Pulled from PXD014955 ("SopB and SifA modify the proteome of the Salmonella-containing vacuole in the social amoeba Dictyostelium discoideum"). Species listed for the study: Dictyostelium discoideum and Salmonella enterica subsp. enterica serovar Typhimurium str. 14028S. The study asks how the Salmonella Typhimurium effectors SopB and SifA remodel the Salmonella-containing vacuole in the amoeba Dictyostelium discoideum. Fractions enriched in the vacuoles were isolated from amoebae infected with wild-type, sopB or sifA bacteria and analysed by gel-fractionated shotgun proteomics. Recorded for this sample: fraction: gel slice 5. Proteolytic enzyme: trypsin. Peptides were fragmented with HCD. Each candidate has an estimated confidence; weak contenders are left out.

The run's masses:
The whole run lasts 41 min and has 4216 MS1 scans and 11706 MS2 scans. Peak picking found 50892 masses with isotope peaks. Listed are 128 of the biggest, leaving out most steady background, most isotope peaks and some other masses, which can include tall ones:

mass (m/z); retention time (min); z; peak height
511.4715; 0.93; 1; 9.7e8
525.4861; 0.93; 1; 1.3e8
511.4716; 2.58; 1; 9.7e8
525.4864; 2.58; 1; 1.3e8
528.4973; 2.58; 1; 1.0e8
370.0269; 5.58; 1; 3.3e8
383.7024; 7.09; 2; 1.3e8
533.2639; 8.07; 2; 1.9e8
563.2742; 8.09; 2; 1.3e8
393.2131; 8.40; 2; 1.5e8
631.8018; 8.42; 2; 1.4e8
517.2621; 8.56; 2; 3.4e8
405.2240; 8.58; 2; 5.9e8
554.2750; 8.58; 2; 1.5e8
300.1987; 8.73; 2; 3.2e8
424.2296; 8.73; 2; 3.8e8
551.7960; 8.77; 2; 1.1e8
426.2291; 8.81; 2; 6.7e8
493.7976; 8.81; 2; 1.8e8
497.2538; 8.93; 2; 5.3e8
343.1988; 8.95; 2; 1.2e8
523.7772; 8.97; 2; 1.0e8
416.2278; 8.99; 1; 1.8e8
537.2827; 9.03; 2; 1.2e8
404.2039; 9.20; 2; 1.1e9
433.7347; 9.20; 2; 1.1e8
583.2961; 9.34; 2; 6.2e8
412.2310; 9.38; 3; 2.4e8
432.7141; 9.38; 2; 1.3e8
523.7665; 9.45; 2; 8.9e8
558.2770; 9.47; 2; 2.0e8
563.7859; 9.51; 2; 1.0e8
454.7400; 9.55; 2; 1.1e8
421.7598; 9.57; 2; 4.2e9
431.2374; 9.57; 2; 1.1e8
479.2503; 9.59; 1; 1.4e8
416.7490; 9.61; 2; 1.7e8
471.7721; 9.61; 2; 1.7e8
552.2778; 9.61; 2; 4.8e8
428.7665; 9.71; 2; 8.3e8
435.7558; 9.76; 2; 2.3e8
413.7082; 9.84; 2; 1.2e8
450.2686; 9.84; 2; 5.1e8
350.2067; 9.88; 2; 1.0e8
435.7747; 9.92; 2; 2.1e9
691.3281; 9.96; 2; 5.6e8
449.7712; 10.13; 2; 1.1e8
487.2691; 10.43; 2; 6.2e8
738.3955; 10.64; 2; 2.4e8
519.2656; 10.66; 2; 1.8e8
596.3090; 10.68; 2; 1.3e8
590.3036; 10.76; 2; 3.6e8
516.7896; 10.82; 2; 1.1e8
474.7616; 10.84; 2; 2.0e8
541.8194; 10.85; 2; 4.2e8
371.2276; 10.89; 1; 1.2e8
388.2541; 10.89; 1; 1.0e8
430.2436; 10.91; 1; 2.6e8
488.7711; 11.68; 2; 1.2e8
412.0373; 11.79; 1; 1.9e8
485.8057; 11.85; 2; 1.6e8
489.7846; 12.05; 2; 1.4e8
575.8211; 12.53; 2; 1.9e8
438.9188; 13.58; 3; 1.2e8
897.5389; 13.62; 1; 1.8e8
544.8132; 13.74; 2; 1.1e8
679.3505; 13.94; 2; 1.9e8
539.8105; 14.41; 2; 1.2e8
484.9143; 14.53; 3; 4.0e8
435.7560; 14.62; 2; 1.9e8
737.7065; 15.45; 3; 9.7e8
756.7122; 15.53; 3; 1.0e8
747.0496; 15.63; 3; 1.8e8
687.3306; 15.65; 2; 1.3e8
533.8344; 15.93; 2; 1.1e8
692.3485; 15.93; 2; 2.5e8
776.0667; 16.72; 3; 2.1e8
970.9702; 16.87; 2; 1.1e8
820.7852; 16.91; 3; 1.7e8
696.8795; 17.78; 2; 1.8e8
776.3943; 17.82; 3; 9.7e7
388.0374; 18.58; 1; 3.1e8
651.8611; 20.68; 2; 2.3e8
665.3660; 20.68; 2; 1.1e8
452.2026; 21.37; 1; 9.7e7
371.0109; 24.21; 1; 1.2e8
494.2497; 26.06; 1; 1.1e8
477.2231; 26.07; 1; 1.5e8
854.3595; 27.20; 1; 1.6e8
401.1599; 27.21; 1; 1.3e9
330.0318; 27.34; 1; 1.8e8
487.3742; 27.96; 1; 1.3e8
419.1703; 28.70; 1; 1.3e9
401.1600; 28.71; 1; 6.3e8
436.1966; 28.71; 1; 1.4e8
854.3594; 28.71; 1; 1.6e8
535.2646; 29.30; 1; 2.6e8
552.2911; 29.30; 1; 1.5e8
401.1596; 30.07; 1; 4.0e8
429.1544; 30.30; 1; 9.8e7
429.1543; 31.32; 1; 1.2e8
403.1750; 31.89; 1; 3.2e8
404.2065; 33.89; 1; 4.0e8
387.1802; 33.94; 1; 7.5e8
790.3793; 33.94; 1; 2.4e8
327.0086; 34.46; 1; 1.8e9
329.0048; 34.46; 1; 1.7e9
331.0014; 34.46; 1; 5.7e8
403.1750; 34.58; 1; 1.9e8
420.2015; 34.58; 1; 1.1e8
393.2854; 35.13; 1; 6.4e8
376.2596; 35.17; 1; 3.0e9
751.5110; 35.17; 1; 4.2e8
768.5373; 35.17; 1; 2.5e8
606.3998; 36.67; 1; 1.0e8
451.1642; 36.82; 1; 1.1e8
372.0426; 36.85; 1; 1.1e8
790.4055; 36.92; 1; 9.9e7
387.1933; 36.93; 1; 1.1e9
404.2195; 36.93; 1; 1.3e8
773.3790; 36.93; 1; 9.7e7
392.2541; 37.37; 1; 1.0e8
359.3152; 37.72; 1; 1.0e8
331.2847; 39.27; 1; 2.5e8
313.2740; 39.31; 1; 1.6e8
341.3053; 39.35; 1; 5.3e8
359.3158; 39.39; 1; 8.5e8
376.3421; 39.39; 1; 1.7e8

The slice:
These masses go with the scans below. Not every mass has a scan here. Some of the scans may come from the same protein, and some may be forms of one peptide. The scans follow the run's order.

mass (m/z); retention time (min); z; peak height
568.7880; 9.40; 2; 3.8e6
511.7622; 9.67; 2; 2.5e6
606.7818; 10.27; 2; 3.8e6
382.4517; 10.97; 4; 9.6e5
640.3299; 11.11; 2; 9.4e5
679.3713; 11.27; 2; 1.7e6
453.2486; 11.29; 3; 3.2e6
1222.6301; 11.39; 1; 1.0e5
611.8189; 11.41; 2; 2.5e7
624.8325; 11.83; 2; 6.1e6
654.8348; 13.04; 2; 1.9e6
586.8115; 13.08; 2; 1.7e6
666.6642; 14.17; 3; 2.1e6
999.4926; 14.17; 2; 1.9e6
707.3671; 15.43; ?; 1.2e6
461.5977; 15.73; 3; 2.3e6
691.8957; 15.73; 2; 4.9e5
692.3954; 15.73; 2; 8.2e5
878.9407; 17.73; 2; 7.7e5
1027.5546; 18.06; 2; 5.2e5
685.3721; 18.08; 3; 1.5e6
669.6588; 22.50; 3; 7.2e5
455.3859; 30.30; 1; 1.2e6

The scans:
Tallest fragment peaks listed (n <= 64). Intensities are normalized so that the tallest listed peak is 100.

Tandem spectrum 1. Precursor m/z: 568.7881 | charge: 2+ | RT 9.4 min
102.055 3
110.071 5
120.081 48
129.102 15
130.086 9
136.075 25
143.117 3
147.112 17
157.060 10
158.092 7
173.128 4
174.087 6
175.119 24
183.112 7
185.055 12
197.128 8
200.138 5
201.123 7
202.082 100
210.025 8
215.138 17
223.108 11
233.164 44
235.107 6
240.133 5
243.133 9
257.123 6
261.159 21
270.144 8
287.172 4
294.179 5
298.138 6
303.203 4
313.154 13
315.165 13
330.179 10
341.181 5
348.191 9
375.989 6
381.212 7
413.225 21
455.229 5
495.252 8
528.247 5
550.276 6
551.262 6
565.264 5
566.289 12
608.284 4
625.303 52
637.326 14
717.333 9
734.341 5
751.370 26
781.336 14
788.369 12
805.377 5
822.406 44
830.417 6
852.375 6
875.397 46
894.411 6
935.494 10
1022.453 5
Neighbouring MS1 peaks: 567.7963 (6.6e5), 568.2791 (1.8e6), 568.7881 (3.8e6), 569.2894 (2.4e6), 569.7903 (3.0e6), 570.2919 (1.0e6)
Ranking:
* SNIANAANSFK (secure, 99%)
Source protein: Probable aconitate hydratase, mitochondrial (aco2, Q54XS2)
Assigned peaks:
m/z 202.082: b2
m/z 120.081: Imm-F
m/z 822.406: y8
m/z 751.370: y7
m/z 147.112: y1
m/z 129.102: y1-H2O
m/z 637.326: y6
m/z 315.165: b3
m/z 566.289: y5
m/z 185.055: b2-NH3
m/z 935.494: y9
m/z 130.086: y1-NH3
m/z 495.252: y4
m/z 381.212: y3
m/z 235.107: SF internal
m/z 174.087: a2
m/z 257.123: ANA internal
m/z 298.138: b3-NH3
m/z 805.377: y8-NH3
m/z 294.179: y2
m/z 734.341: y7-NH3
m/z 287.172: a3

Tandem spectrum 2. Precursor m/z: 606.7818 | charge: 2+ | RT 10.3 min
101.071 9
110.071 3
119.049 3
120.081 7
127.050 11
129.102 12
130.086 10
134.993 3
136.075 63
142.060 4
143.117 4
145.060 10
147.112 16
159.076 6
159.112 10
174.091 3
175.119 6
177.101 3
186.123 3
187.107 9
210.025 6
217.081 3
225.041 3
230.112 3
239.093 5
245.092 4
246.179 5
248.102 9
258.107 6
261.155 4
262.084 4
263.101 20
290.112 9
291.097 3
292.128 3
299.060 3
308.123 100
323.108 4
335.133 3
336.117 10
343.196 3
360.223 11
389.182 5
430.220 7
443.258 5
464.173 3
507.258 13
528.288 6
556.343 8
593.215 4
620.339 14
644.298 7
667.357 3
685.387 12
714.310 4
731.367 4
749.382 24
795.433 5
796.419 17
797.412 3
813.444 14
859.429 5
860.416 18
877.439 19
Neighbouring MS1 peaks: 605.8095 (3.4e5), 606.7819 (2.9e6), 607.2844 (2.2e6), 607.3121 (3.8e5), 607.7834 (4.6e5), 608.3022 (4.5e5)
Ranking:
* (carb)-EYQELM(ox)NVK (probable, 90%)
Source protein: Keratin, type II cytoskeletal 6A (KRT6A, P02538, Homo sapiens) (or a close relative), a common contaminant
Assigned peaks:
m/z 308.123: a2
m/z 136.075: Imm-Y
m/z 749.382: y6
m/z 877.439: y7
m/z 860.416: y7-NH3
m/z 147.112: y1
m/z 620.339: y5
m/z 813.444: y7-CH4SO
m/z 507.258: y4
m/z 129.102: y1-H2O
m/z 685.387: y6-CH4SO
m/z 360.223: y3
m/z 336.117: b2
m/z 130.086: y1-NH3
m/z 145.060: a1
m/z 101.071: Imm-Q
m/z 556.343: y5-CH4SO
m/z 430.220: y7-H2O++
m/z 258.107: QE internal
m/z 859.429: y7-H2O
m/z 443.258: y4-CH4SO
m/z 246.179: y2
m/z 593.215: b4
m/z 262.084: M(ox)N internal
m/z 731.367: y6-H2O
m/z 464.173: b3
m/z 230.112: QE-CO internal
m/z 343.196: y3-NH3
m/z 292.128: YQ internal

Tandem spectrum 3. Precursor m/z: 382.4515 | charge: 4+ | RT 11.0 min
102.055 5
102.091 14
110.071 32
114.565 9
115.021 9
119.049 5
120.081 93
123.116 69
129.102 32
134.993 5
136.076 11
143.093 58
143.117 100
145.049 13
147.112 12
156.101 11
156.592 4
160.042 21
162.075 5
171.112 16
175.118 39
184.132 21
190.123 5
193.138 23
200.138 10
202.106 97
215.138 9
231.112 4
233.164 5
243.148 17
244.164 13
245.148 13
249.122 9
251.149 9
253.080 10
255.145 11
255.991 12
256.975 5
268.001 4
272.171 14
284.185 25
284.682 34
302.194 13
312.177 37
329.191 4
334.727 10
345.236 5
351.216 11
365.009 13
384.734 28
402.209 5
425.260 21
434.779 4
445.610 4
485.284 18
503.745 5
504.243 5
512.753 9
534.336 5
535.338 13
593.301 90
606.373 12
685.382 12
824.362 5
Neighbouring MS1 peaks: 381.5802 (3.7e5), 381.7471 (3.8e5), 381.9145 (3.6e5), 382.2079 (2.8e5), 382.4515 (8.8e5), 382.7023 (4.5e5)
Ranking:
* IEFIHSNNFIHR (outside chance, 35%)
Source protein: Casein kinase I (cak1-1, Q556Y4), if the peptide is right
Assigned peaks:
m/z 120.081: Imm-F
m/z 175.118: y1
m/z 312.177: y2
m/z 110.071: Imm-H
m/z 425.260: y3
m/z 215.138: a2
m/z 512.753: y8++
m/z 504.243: y8-NH3++
m/z 503.745: y8-H2O++
m/z 102.055: Imm-E
m/z 156.592: y2++

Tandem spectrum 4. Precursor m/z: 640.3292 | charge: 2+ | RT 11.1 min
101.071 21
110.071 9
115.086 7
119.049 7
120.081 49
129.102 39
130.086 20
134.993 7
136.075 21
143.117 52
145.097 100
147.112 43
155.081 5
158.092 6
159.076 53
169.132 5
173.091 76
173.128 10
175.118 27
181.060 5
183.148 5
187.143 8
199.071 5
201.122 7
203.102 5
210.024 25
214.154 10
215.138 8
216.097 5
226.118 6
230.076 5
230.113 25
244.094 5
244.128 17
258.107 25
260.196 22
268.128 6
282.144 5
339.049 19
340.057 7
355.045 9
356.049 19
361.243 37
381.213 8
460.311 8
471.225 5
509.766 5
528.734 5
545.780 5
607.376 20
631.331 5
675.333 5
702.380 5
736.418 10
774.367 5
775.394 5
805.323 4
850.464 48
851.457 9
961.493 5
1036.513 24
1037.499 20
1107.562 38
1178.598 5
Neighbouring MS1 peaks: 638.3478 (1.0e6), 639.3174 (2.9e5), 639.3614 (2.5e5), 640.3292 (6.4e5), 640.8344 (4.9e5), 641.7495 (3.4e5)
Ranking:
* TAAE(cam)NEFVTLK (probable, 90%)
Source protein: Keratin, type II cytoskeletal 6A (KRT6A, P02538, Homo sapiens) (or a close relative), a common contaminant
Assigned peaks:
m/z 145.097: a2
m/z 173.091: b2
m/z 120.081: Imm-F
m/z 850.464: y7
m/z 147.112: y1
m/z 129.102: y1-H2O
m/z 1107.562: y9
m/z 361.243: y3
m/z 258.107: AE(cam) internal
m/z 230.113: AE(cam)-CO internal
m/z 1036.513: y8
m/z 260.196: y2
m/z 607.376: y5
m/z 130.086: y1-NH3
m/z 244.128: b3
m/z 173.128: VT-CO internal
m/z 736.418: y6
m/z 460.311: y4
m/z 187.143: TL-CO internal
m/z 215.138: TL internal
m/z 201.122: VT internal
m/z 226.118: b3-H2O
m/z 216.097: NE-CO internal
m/z 1178.598: y10
m/z 244.094: NE internal
m/z 509.766: y8-H2O++
m/z 155.081: b2-H2O

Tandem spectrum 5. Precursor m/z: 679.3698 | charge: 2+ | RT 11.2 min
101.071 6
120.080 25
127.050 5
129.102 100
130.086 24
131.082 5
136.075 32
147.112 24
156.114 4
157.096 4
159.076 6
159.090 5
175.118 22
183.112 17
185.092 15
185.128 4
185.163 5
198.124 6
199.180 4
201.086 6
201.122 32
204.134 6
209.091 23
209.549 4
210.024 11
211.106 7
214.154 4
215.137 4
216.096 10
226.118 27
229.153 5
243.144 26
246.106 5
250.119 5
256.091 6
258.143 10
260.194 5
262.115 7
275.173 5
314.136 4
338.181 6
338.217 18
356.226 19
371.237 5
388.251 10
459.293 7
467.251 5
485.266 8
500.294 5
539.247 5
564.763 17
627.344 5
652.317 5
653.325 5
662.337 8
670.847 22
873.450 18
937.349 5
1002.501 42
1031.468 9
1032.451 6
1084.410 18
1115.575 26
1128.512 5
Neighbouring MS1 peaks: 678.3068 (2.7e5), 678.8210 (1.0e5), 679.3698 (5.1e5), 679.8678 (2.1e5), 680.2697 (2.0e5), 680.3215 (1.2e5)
Ranking:
* NKLEGLEDALQK (secure, 99%)
Source protein: Keratin, type II cytoskeletal 6A (KRT6A, P02538, Homo sapiens) (or a close relative), a common contaminant
Assigned peaks:
m/z 129.102: y1-H2O
m/z 1002.501: y9
m/z 226.118: b2-NH3
m/z 1115.575: y10
m/z 243.144: b2
m/z 147.112: y1
m/z 130.086: y1-NH3
m/z 670.847: prec-NH3++
m/z 356.226: b3
m/z 873.450: y8
m/z 338.217: b3-H2O
m/z 388.251: y3
m/z 258.143: y2-NH3
m/z 485.266: b4
m/z 459.293: y4
m/z 101.071: Imm-Q
m/z 275.173: y2
m/z 467.251: b4-H2O

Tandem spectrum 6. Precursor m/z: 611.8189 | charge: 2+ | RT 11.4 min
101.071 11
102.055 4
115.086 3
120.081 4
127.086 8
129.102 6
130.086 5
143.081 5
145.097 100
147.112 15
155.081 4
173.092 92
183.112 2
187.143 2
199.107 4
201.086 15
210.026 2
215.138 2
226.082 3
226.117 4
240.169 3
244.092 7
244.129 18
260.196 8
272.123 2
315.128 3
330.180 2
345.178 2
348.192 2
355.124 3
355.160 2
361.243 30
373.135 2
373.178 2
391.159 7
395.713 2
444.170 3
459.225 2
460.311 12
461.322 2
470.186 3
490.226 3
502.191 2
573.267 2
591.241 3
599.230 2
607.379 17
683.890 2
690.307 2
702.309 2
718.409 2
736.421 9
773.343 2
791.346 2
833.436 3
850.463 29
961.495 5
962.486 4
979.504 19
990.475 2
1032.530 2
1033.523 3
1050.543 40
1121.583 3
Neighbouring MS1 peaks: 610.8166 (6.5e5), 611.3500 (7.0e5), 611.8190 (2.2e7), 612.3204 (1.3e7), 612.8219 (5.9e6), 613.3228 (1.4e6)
Relative to scan 4, this peptide measures about 57.02 Da lighter. The peaks in common include that scan's b3, y1, y2, y3, y4, y5, y6 and y7. Shifted by that mass: scan 4's y8 to 979.504, y9 to 1050.543, y10 to 1121.583.
Ranking:
* TAAENEFVTLK (secure, 99%)
Source protein: Keratin, type II cytoskeletal 6A (KRT6A, P02538, Homo sapiens) (or a close relative), a common contaminant
Assigned peaks:
m/z 145.097: a2
m/z 173.092: b2
m/z 1050.543: y9
m/z 361.243: y3
m/z 850.463: y7
m/z 979.504: y8
m/z 244.129: b3
m/z 607.379: y5
m/z 147.112: y1
m/z 201.086: AE internal
m/z 460.311: y4
m/z 736.421: y6
m/z 260.196: y2
m/z 391.159: NEF internal
m/z 244.092: EN internal
m/z 129.102: y1-H2O
m/z 961.495: y8-H2O
m/z 130.086: y1-NH3
m/z 143.081: AA internal
m/z 120.081: Imm-F
m/z 155.081: b2-H2O
m/z 226.117: b3-H2O
m/z 962.486: y8-NH3
m/z 102.055: Imm-E
m/z 115.086: AA-CO internal
m/z 1121.583: y10
m/z 833.436: y7-NH3
m/z 315.128: AEN internal
m/z 490.226: NEFV internal
m/z 444.170: AENE internal
m/z 226.082: EN-H2O internal
m/z 1033.523: y9-NH3
m/z 355.124: ENE-H2O internal
m/z 470.186: b5-NH3
m/z 187.143: TL-CO internal
m/z 599.230: b6-NH3
m/z 348.192: FVT internal
m/z 330.180: FVT-H2O internal
m/z 1032.530: y9-H2O
m/z 718.409: y6-H2O
m/z 272.123: AAE internal
m/z 373.135: ENE internal
m/z 215.138: TL internal
m/z 355.160: b4-H2O

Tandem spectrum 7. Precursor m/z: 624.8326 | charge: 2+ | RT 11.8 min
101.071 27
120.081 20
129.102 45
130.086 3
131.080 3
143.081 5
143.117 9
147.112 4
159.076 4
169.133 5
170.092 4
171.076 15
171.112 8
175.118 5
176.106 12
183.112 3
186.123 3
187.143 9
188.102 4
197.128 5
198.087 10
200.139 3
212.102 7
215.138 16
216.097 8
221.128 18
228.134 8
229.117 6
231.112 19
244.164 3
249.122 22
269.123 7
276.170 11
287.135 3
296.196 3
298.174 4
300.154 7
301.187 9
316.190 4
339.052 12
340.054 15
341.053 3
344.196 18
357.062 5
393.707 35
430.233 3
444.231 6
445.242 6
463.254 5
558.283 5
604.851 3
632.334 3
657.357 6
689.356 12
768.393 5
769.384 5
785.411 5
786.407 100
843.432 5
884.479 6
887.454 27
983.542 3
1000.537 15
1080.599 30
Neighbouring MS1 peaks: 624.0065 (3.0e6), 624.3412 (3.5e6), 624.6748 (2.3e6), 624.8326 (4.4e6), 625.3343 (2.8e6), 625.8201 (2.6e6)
Ranking:
* FTITPGSEQIR (secure, 99%)
Source protein: Probable aconitate hydratase, mitochondrial (aco2, Q54XS2)
Assigned peaks:
m/z 786.407: y7
m/z 393.707: y7++
m/z 887.454: y8
m/z 101.071: Imm-Q
m/z 249.122: b2
m/z 120.081: Imm-F
m/z 231.112: b2-H2O
m/z 344.196: b3-H2O
m/z 221.128: a2
m/z 215.138: TI internal
m/z 1000.537: y9
m/z 689.356: y6
m/z 187.143: TI-CO internal
m/z 445.242: b4-H2O
m/z 444.231: y8++
m/z 769.384: y7-NH3
m/z 197.128: TI-H2O internal
m/z 463.254: b4
m/z 175.118: y1
m/z 768.393: y7-H2O
m/z 632.334: y5

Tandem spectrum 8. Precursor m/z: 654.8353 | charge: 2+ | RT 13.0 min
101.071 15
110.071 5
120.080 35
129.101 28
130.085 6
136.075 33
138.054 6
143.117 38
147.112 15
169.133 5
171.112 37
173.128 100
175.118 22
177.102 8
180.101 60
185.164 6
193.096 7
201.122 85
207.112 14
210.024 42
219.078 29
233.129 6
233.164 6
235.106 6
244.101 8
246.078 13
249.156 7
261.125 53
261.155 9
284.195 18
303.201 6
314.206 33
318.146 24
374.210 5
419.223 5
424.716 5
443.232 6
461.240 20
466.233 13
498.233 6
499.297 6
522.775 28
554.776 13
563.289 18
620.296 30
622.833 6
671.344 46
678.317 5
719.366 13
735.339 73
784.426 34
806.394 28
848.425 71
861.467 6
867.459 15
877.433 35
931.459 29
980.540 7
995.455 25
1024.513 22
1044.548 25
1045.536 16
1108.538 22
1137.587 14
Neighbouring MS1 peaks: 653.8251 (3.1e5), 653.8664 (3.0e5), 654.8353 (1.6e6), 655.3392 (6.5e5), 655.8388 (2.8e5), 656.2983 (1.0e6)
Ranking:
* TVLM(ox)LGDQM(ox)LR (secure, 99%)
Source protein: Casein kinase I (cak1-1, Q556Y4)
Assigned peaks:
m/z 173.128: a2
m/z 201.122: b2
m/z 735.339: y6
m/z 848.425: y7
m/z 671.344: y6-CH4SO
m/z 784.426: y7-CH4SO
m/z 314.206: b3
m/z 931.459: y8-CH4SO
m/z 522.775: y9-CH4SO++
m/z 995.455: y8
m/z 1044.548: y9-CH4SO
m/z 318.146: M(ox)LG internal
m/z 1108.538: y9
m/z 175.118: y1
m/z 461.240: b4
m/z 563.289: y4
m/z 101.071: Imm-Q
m/z 554.776: y9++
m/z 466.233: y8-CH4SO++
m/z 443.232: b4-H2O
m/z 498.233: y8++
m/z 622.833: prec-CH4SO++
m/z 499.297: y4-CH4SO
m/z 678.317: y5
m/z 424.716: y7++
m/z 374.210: LM(ox)L internal

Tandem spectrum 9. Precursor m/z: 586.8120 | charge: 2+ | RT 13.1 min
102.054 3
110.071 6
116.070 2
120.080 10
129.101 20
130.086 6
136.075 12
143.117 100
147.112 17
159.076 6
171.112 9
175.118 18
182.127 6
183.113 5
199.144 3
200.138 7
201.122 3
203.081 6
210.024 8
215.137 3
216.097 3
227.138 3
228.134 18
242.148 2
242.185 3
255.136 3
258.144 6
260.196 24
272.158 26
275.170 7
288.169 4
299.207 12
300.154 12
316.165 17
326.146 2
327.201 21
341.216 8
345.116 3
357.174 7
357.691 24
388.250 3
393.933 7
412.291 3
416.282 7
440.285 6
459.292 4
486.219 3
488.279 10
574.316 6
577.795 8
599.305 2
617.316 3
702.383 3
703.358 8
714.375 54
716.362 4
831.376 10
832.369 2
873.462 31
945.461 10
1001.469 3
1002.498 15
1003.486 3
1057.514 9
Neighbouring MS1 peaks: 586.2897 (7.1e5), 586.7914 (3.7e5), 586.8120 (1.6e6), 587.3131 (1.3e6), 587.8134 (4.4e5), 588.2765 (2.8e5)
Relative to scan 5, this peptide measures about 185.12 Da lighter. The peaks in common include scan 5's y1, y2, y3, y4, y8 and y9. Moved by the same mass: scan 5's b3 to 171.112 (b1 here), b4 to 300.154 (b2 here).
Ranking:
* (cam)-LEGLEDALQK (probable, 90%)
Source protein: Keratin, type II cytoskeletal 6A (KRT6A, P02538, Homo sapiens) (or a close relative), a common contaminant
Assigned peaks:
m/z 143.117: a1
m/z 873.462: y8
m/z 272.158: a2
m/z 129.101: y1-H2O
m/z 147.112: y1
m/z 1002.498: y9
m/z 300.154: b2
m/z 171.112: b1
m/z 703.358: y6
m/z 275.170: y2
m/z 357.174: b3
m/z 130.086: y1-NH3
m/z 574.316: y5
m/z 258.144: y2-NH3
m/z 459.292: y4
m/z 102.054: Imm-E
m/z 388.250: y3
m/z 599.305: b5

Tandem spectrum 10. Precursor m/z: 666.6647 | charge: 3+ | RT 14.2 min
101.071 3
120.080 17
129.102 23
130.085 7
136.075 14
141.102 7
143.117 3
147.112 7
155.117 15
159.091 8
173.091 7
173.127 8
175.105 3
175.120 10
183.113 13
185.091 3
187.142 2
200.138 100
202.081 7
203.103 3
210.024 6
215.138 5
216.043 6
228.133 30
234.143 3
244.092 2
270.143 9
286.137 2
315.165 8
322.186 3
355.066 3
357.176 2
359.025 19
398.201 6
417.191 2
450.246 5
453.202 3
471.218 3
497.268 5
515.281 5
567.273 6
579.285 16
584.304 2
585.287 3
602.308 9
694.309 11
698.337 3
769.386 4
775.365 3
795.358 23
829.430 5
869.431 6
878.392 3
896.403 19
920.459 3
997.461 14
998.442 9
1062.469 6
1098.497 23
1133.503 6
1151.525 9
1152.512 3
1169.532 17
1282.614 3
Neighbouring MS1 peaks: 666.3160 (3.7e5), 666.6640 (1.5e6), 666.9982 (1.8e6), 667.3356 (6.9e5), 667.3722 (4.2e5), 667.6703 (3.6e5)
Ranking:
* NISTVSNIATTTTDEQFR (secure, 99%)
Source protein: Casein kinase I (cak1-1, Q556Y4)
Assigned peaks:
m/z 200.138: a2
m/z 228.133: b2
m/z 795.358: y6
m/z 1098.497: y9
m/z 896.403: y7
m/z 1169.532: y10
m/z 120.080: Imm-F
m/z 579.285: y4
m/z 997.461: y8
m/z 694.309: y5
m/z 175.120: y1
m/z 1151.525: y10-H2O
m/z 602.308: b6
m/z 315.165: b3
m/z 173.091: AT internal
m/z 202.081: SN internal
m/z 398.201: b4-H2O
m/z 515.281: b5
m/z 829.430: b8
m/z 497.268: b5-H2O
m/z 450.246: y3
m/z 878.392: y7-H2O
m/z 185.091: TT-H2O internal
m/z 203.103: TT internal
m/z 698.337: b7-H2O
m/z 585.287: b6-NH3
m/z 322.186: y2
m/z 101.071: Imm-Q
m/z 175.105: TT-CO internal
m/z 1152.512: y10-NH3
m/z 1282.614: y11
m/z 584.304: b6-H2O

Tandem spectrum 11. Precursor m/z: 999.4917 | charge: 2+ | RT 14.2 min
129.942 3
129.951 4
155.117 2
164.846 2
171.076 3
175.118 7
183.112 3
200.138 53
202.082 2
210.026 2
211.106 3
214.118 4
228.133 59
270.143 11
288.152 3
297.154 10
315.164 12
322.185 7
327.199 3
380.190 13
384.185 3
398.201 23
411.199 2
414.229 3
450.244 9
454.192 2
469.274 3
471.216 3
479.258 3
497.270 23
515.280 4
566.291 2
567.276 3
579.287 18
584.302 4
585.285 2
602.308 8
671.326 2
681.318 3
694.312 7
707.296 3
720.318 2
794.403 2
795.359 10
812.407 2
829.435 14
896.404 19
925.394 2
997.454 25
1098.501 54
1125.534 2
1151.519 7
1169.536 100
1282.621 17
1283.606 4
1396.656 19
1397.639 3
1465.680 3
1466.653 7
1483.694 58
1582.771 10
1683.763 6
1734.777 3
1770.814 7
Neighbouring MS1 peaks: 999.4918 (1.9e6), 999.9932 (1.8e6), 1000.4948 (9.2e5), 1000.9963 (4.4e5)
Same neutral mass as scan 10, at another charge and at about the same time. Shared peaks include scan 10's y4, y5, y6, y7, y8, y9, y10 and y11.
Ranking:
* NISTVSNIATTTTDEQFR (secure, 99%)
Source protein: Casein kinase I (cak1-1, Q556Y4)
Assigned peaks:
m/z 1169.536: y10
m/z 228.133: b2
m/z 1483.694: y13
m/z 1098.501: y9
m/z 200.138: a2
m/z 997.454: y8
m/z 398.201: b4-H2O
m/z 497.270: b5-H2O
m/z 1396.656: y12
m/z 896.404: y7
m/z 579.287: y4
m/z 1282.621: y11
m/z 829.435: b8
m/z 315.164: b3
m/z 270.143: STV-H2O internal
m/z 1582.771: y14
m/z 795.359: y6
m/z 297.154: b3-H2O
m/z 450.244: y3
m/z 602.308: b6
m/z 175.118: y1
m/z 694.312: y5
m/z 1151.519: y10-H2O
m/z 322.185: y2
m/z 584.302: b6-H2O
m/z 515.280: b5
m/z 211.106: b2-NH3
m/z 414.229: VSNI internal
m/z 288.152: STV internal
m/z 1465.680: y13-H2O
m/z 585.285: b6-NH3
m/z 812.407: b8-NH3
m/z 202.082: SN internal

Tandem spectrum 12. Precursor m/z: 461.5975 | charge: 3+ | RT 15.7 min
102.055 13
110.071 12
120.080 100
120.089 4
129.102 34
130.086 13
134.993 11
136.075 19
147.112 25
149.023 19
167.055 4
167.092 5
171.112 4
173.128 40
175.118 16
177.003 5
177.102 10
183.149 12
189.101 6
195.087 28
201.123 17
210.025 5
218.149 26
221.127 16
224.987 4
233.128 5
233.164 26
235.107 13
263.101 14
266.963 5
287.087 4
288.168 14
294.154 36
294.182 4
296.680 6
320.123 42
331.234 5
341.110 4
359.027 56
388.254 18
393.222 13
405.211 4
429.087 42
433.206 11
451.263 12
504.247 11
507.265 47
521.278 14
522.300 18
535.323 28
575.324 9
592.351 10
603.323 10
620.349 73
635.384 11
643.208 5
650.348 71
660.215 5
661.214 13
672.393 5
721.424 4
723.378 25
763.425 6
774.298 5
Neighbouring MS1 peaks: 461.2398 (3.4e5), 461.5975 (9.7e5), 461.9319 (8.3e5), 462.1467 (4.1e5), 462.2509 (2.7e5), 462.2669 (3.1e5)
Ranking:
* GHVVNLIDFGLAK (secure, 99%)
Source protein: Casein kinase I (cak1-1, Q556Y4)
Assigned peaks:
m/z 120.080: Imm-F
m/z 620.349: b6
m/z 650.348: y6
m/z 507.265: b5
m/z 320.123: DFG internal
m/z 294.154: b3
m/z 129.102: y1-H2O
m/z 535.323: y5
m/z 195.087: b2
m/z 218.149: y2
m/z 147.112: y1
m/z 388.254: y4
m/z 201.123: y2-NH3
m/z 263.101: DF internal
m/z 130.086: y1-NH3
m/z 393.222: b4
m/z 235.107: DF-CO internal
m/z 110.071: Imm-H
m/z 433.206: IDFG internal
m/z 592.351: a6
m/z 603.323: b6-NH3
m/z 763.425: y7
m/z 331.234: y3
m/z 167.092: a2
m/z 171.112: GL internal

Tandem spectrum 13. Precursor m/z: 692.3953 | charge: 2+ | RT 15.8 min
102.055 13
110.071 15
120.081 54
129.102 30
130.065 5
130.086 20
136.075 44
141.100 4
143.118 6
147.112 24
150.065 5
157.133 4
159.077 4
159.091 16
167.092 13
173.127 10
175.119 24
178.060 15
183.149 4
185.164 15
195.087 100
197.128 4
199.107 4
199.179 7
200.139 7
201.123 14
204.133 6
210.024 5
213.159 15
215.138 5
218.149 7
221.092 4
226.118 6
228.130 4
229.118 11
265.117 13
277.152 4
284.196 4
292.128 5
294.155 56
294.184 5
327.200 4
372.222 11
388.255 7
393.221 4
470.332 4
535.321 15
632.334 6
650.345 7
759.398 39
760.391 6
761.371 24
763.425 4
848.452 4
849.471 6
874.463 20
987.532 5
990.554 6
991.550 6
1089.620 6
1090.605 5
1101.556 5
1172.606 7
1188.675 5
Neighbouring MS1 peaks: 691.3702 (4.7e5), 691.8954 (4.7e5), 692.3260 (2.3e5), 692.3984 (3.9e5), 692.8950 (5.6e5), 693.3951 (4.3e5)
Ranking:
* GHVVNLIDFGLAK via the M+1 peak (secure, 99%)
Source protein: Casein kinase I (cak1-1, Q556Y4)
Assigned peaks:
m/z 195.087: b2
m/z 294.155: b3
m/z 120.081: Imm-F
m/z 129.102: y1-H2O
m/z 147.112: y1
m/z 130.086: y1-NH3
m/z 535.321: y5
m/z 110.071: Imm-H
m/z 201.123: y2-NH3
m/z 167.092: a2
m/z 229.118: ID internal
m/z 388.255: y4
m/z 218.149: y2
m/z 200.139: y2-H2O
m/z 650.345: y6
m/z 1089.620: y10
m/z 991.550: y9 isotope
m/z 632.334: y6-H2O
m/z 990.554: y9
m/z 1188.675: y11
m/z 327.200: VNL internal
m/z 763.425: y7
m/z 228.130: NL internal
m/z 848.452: b8
m/z 393.221: b4

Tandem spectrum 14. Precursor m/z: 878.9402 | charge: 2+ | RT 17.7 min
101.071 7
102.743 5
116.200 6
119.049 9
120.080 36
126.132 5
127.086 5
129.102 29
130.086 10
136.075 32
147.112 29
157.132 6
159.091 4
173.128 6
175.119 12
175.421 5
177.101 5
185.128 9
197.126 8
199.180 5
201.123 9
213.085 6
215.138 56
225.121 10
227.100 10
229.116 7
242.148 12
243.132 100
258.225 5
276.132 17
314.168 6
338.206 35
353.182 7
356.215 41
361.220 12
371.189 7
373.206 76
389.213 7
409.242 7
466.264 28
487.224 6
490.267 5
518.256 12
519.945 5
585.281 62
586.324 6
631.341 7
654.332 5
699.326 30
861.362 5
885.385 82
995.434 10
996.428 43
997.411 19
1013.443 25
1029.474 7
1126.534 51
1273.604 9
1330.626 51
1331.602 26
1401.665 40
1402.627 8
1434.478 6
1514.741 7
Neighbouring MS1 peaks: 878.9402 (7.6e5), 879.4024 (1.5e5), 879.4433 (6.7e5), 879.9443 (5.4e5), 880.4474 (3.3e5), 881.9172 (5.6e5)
Ranking:
* ELLAGFLQGENPDPEK (secure, 99%)
Source protein: Uncharacterized protein (DDB_G0278327, Q54YA9)
Assigned peaks:
m/z 243.132: b2
m/z 885.385: y8
m/z 373.206: y3
m/z 585.281: y5
m/z 215.138: a2
m/z 1330.626: y12
m/z 1126.534: y10
m/z 996.428: y9-NH3
m/z 356.215: b3
m/z 1401.665: y13
m/z 120.080: Imm-F
m/z 338.206: b3-H2O
m/z 699.326: y6
m/z 129.102: y1-H2O
m/z 147.112: y1
m/z 466.264: b5-H2O
m/z 1013.443: y9
m/z 276.132: AGF internal
m/z 242.148: LQ internal
m/z 227.100: PE internal
m/z 995.434: y9-H2O
m/z 225.121: b2-H2O
m/z 130.086: y1-NH3
m/z 185.128: LA internal
m/z 1273.604: y11
m/z 631.341: b6
m/z 409.242: b4-H2O
m/z 101.071: Imm-Q
m/z 389.213: FLQ internal
m/z 1514.741: y14
m/z 157.132: LA-CO internal
m/z 213.085: PD internal

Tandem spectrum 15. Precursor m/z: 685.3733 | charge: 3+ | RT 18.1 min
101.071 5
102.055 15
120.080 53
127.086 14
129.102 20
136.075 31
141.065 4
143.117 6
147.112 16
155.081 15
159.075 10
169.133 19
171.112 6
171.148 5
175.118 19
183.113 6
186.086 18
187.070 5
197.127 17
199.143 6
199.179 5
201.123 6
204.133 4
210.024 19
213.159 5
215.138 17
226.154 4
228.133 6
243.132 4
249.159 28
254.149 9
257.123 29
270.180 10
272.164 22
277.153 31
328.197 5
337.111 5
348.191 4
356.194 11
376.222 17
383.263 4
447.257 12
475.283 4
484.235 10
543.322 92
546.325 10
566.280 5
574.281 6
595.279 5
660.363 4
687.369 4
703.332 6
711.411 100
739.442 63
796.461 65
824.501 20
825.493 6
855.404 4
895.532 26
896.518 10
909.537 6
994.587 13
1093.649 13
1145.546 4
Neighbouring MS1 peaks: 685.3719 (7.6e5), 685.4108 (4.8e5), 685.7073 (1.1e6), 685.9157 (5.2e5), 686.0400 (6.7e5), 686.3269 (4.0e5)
Ranking:
* ANAVLNQFTGEIGPVPTVAR (probable, 90%)
Source protein: Probable aconitate hydratase, mitochondrial (aco2, Q54XS2)
Assigned peaks:
m/z 543.322: y5
m/z 796.461: y8
m/z 739.442: y7
m/z 120.080: Imm-F
m/z 257.123: b3
m/z 272.164: y5++
m/z 175.118: y1
m/z 186.086: b2
m/z 102.055: Imm-E
m/z 356.194: b4
m/z 254.149: GPV internal
m/z 328.197: y3-NH3
m/z 101.071: Imm-Q
m/z 1145.546: b11

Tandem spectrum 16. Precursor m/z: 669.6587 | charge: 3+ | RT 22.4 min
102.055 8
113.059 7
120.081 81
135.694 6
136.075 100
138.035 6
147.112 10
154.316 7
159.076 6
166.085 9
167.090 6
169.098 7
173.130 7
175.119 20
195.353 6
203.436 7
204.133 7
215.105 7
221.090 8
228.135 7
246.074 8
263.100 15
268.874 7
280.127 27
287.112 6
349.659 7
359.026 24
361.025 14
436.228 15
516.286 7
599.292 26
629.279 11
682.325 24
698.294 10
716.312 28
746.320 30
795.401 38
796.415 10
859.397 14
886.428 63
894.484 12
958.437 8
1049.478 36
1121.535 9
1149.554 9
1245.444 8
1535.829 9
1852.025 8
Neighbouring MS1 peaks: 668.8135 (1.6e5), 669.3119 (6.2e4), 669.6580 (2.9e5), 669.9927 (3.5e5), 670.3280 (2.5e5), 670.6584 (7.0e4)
Ranking:
* RDDLESLGYVLM(ox)YFNR (secure, 99%)
Source protein: Casein kinase I (cak1-1, Q556Y4)
Assigned peaks:
m/z 136.075: Imm-Y
m/z 120.081: Imm-F
m/z 886.428: b8
m/z 795.401: y6-CH4SO
m/z 1049.478: b9
m/z 746.320: y5
m/z 716.312: b6
m/z 599.292: y4
m/z 682.325: y5-CH4SO
m/z 175.119: y1
m/z 436.228: y3
m/z 859.397: y6
m/z 629.279: b5
m/z 698.294: b6-H2O
m/z 1121.535: y8
m/z 221.090: GY internal
m/z 102.055: Imm-E
m/z 349.659: b6-H2O++

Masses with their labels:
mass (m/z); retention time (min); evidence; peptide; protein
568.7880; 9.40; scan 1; SNIANAANSFK; aco2
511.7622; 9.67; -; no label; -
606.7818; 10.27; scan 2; (carb)-EYQELM(ox)NVK; KRT6A of Homo sapiens (or a close relative), a contaminant
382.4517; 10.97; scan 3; IEFIHSNNFIHR (only a guess); cak1-1, if the peptide is right
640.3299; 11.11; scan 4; TAAE(cam)NEFVTLK; KRT6A of Homo sapiens (or a close relative), a contaminant
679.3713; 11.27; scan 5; NKLEGLEDALQK; KRT6A of Homo sapiens (or a close relative), a contaminant
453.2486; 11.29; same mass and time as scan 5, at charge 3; NKLEGLEDALQK; KRT6A of Homo sapiens (or a close relative), a contaminant
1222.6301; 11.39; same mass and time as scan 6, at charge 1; TAAENEFVTLK; KRT6A of Homo sapiens (or a close relative), a contaminant
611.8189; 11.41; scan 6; TAAENEFVTLK; KRT6A of Homo sapiens (or a close relative), a contaminant
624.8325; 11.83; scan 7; FTITPGSEQIR; aco2
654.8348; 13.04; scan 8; TVLM(ox)LGDQM(ox)LR; cak1-1
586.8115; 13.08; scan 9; (cam)-LEGLEDALQK; KRT6A of Homo sapiens (or a close relative), a contaminant
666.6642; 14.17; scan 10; NISTVSNIATTTTDEQFR; cak1-1
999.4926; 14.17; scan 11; NISTVSNIATTTTDEQFR; cak1-1
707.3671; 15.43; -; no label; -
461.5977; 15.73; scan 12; GHVVNLIDFGLAK; cak1-1
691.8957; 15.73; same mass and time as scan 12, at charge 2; GHVVNLIDFGLAK; cak1-1
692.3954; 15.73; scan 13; GHVVNLIDFGLAK via the M+1 peak; cak1-1
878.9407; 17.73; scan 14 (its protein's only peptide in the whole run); ELLAGFLQGENPDPEK; Uncharacterized protein (Q54YA9) (rests on one peptide)
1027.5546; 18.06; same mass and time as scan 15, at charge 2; ANAVLNQFTGEIGPVPTVAR; aco2
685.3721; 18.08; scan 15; ANAVLNQFTGEIGPVPTVAR; aco2
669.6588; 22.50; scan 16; RDDLESLGYVLM(ox)YFNR; cak1-1
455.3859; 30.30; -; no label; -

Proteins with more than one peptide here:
- Scans 1, 7 and 15: 3 peptides of Probable aconitate hydratase, mitochondrial (aco2, Q54XS2). These scans cover residues 300-310, 401-411 and 616-635 of its 771 residues.
- Scans 2, 4, 5, 6 and 9: 4 peptides of Keratin, type II cytoskeletal 6A (KRT6A, P02538, Homo sapiens), a common contaminant. These scans cover residues 261-271, 425-436 and 447-455 of its 564 residues.
- Scans 8, 10, 11, 12, 13 and 16: 4 peptides of Casein kinase I (cak1-1, Q556Y4). These scans cover residues 104-114, 142-154, 193-208 and 354-371 of its 426 residues. Scan 3 may belong here too.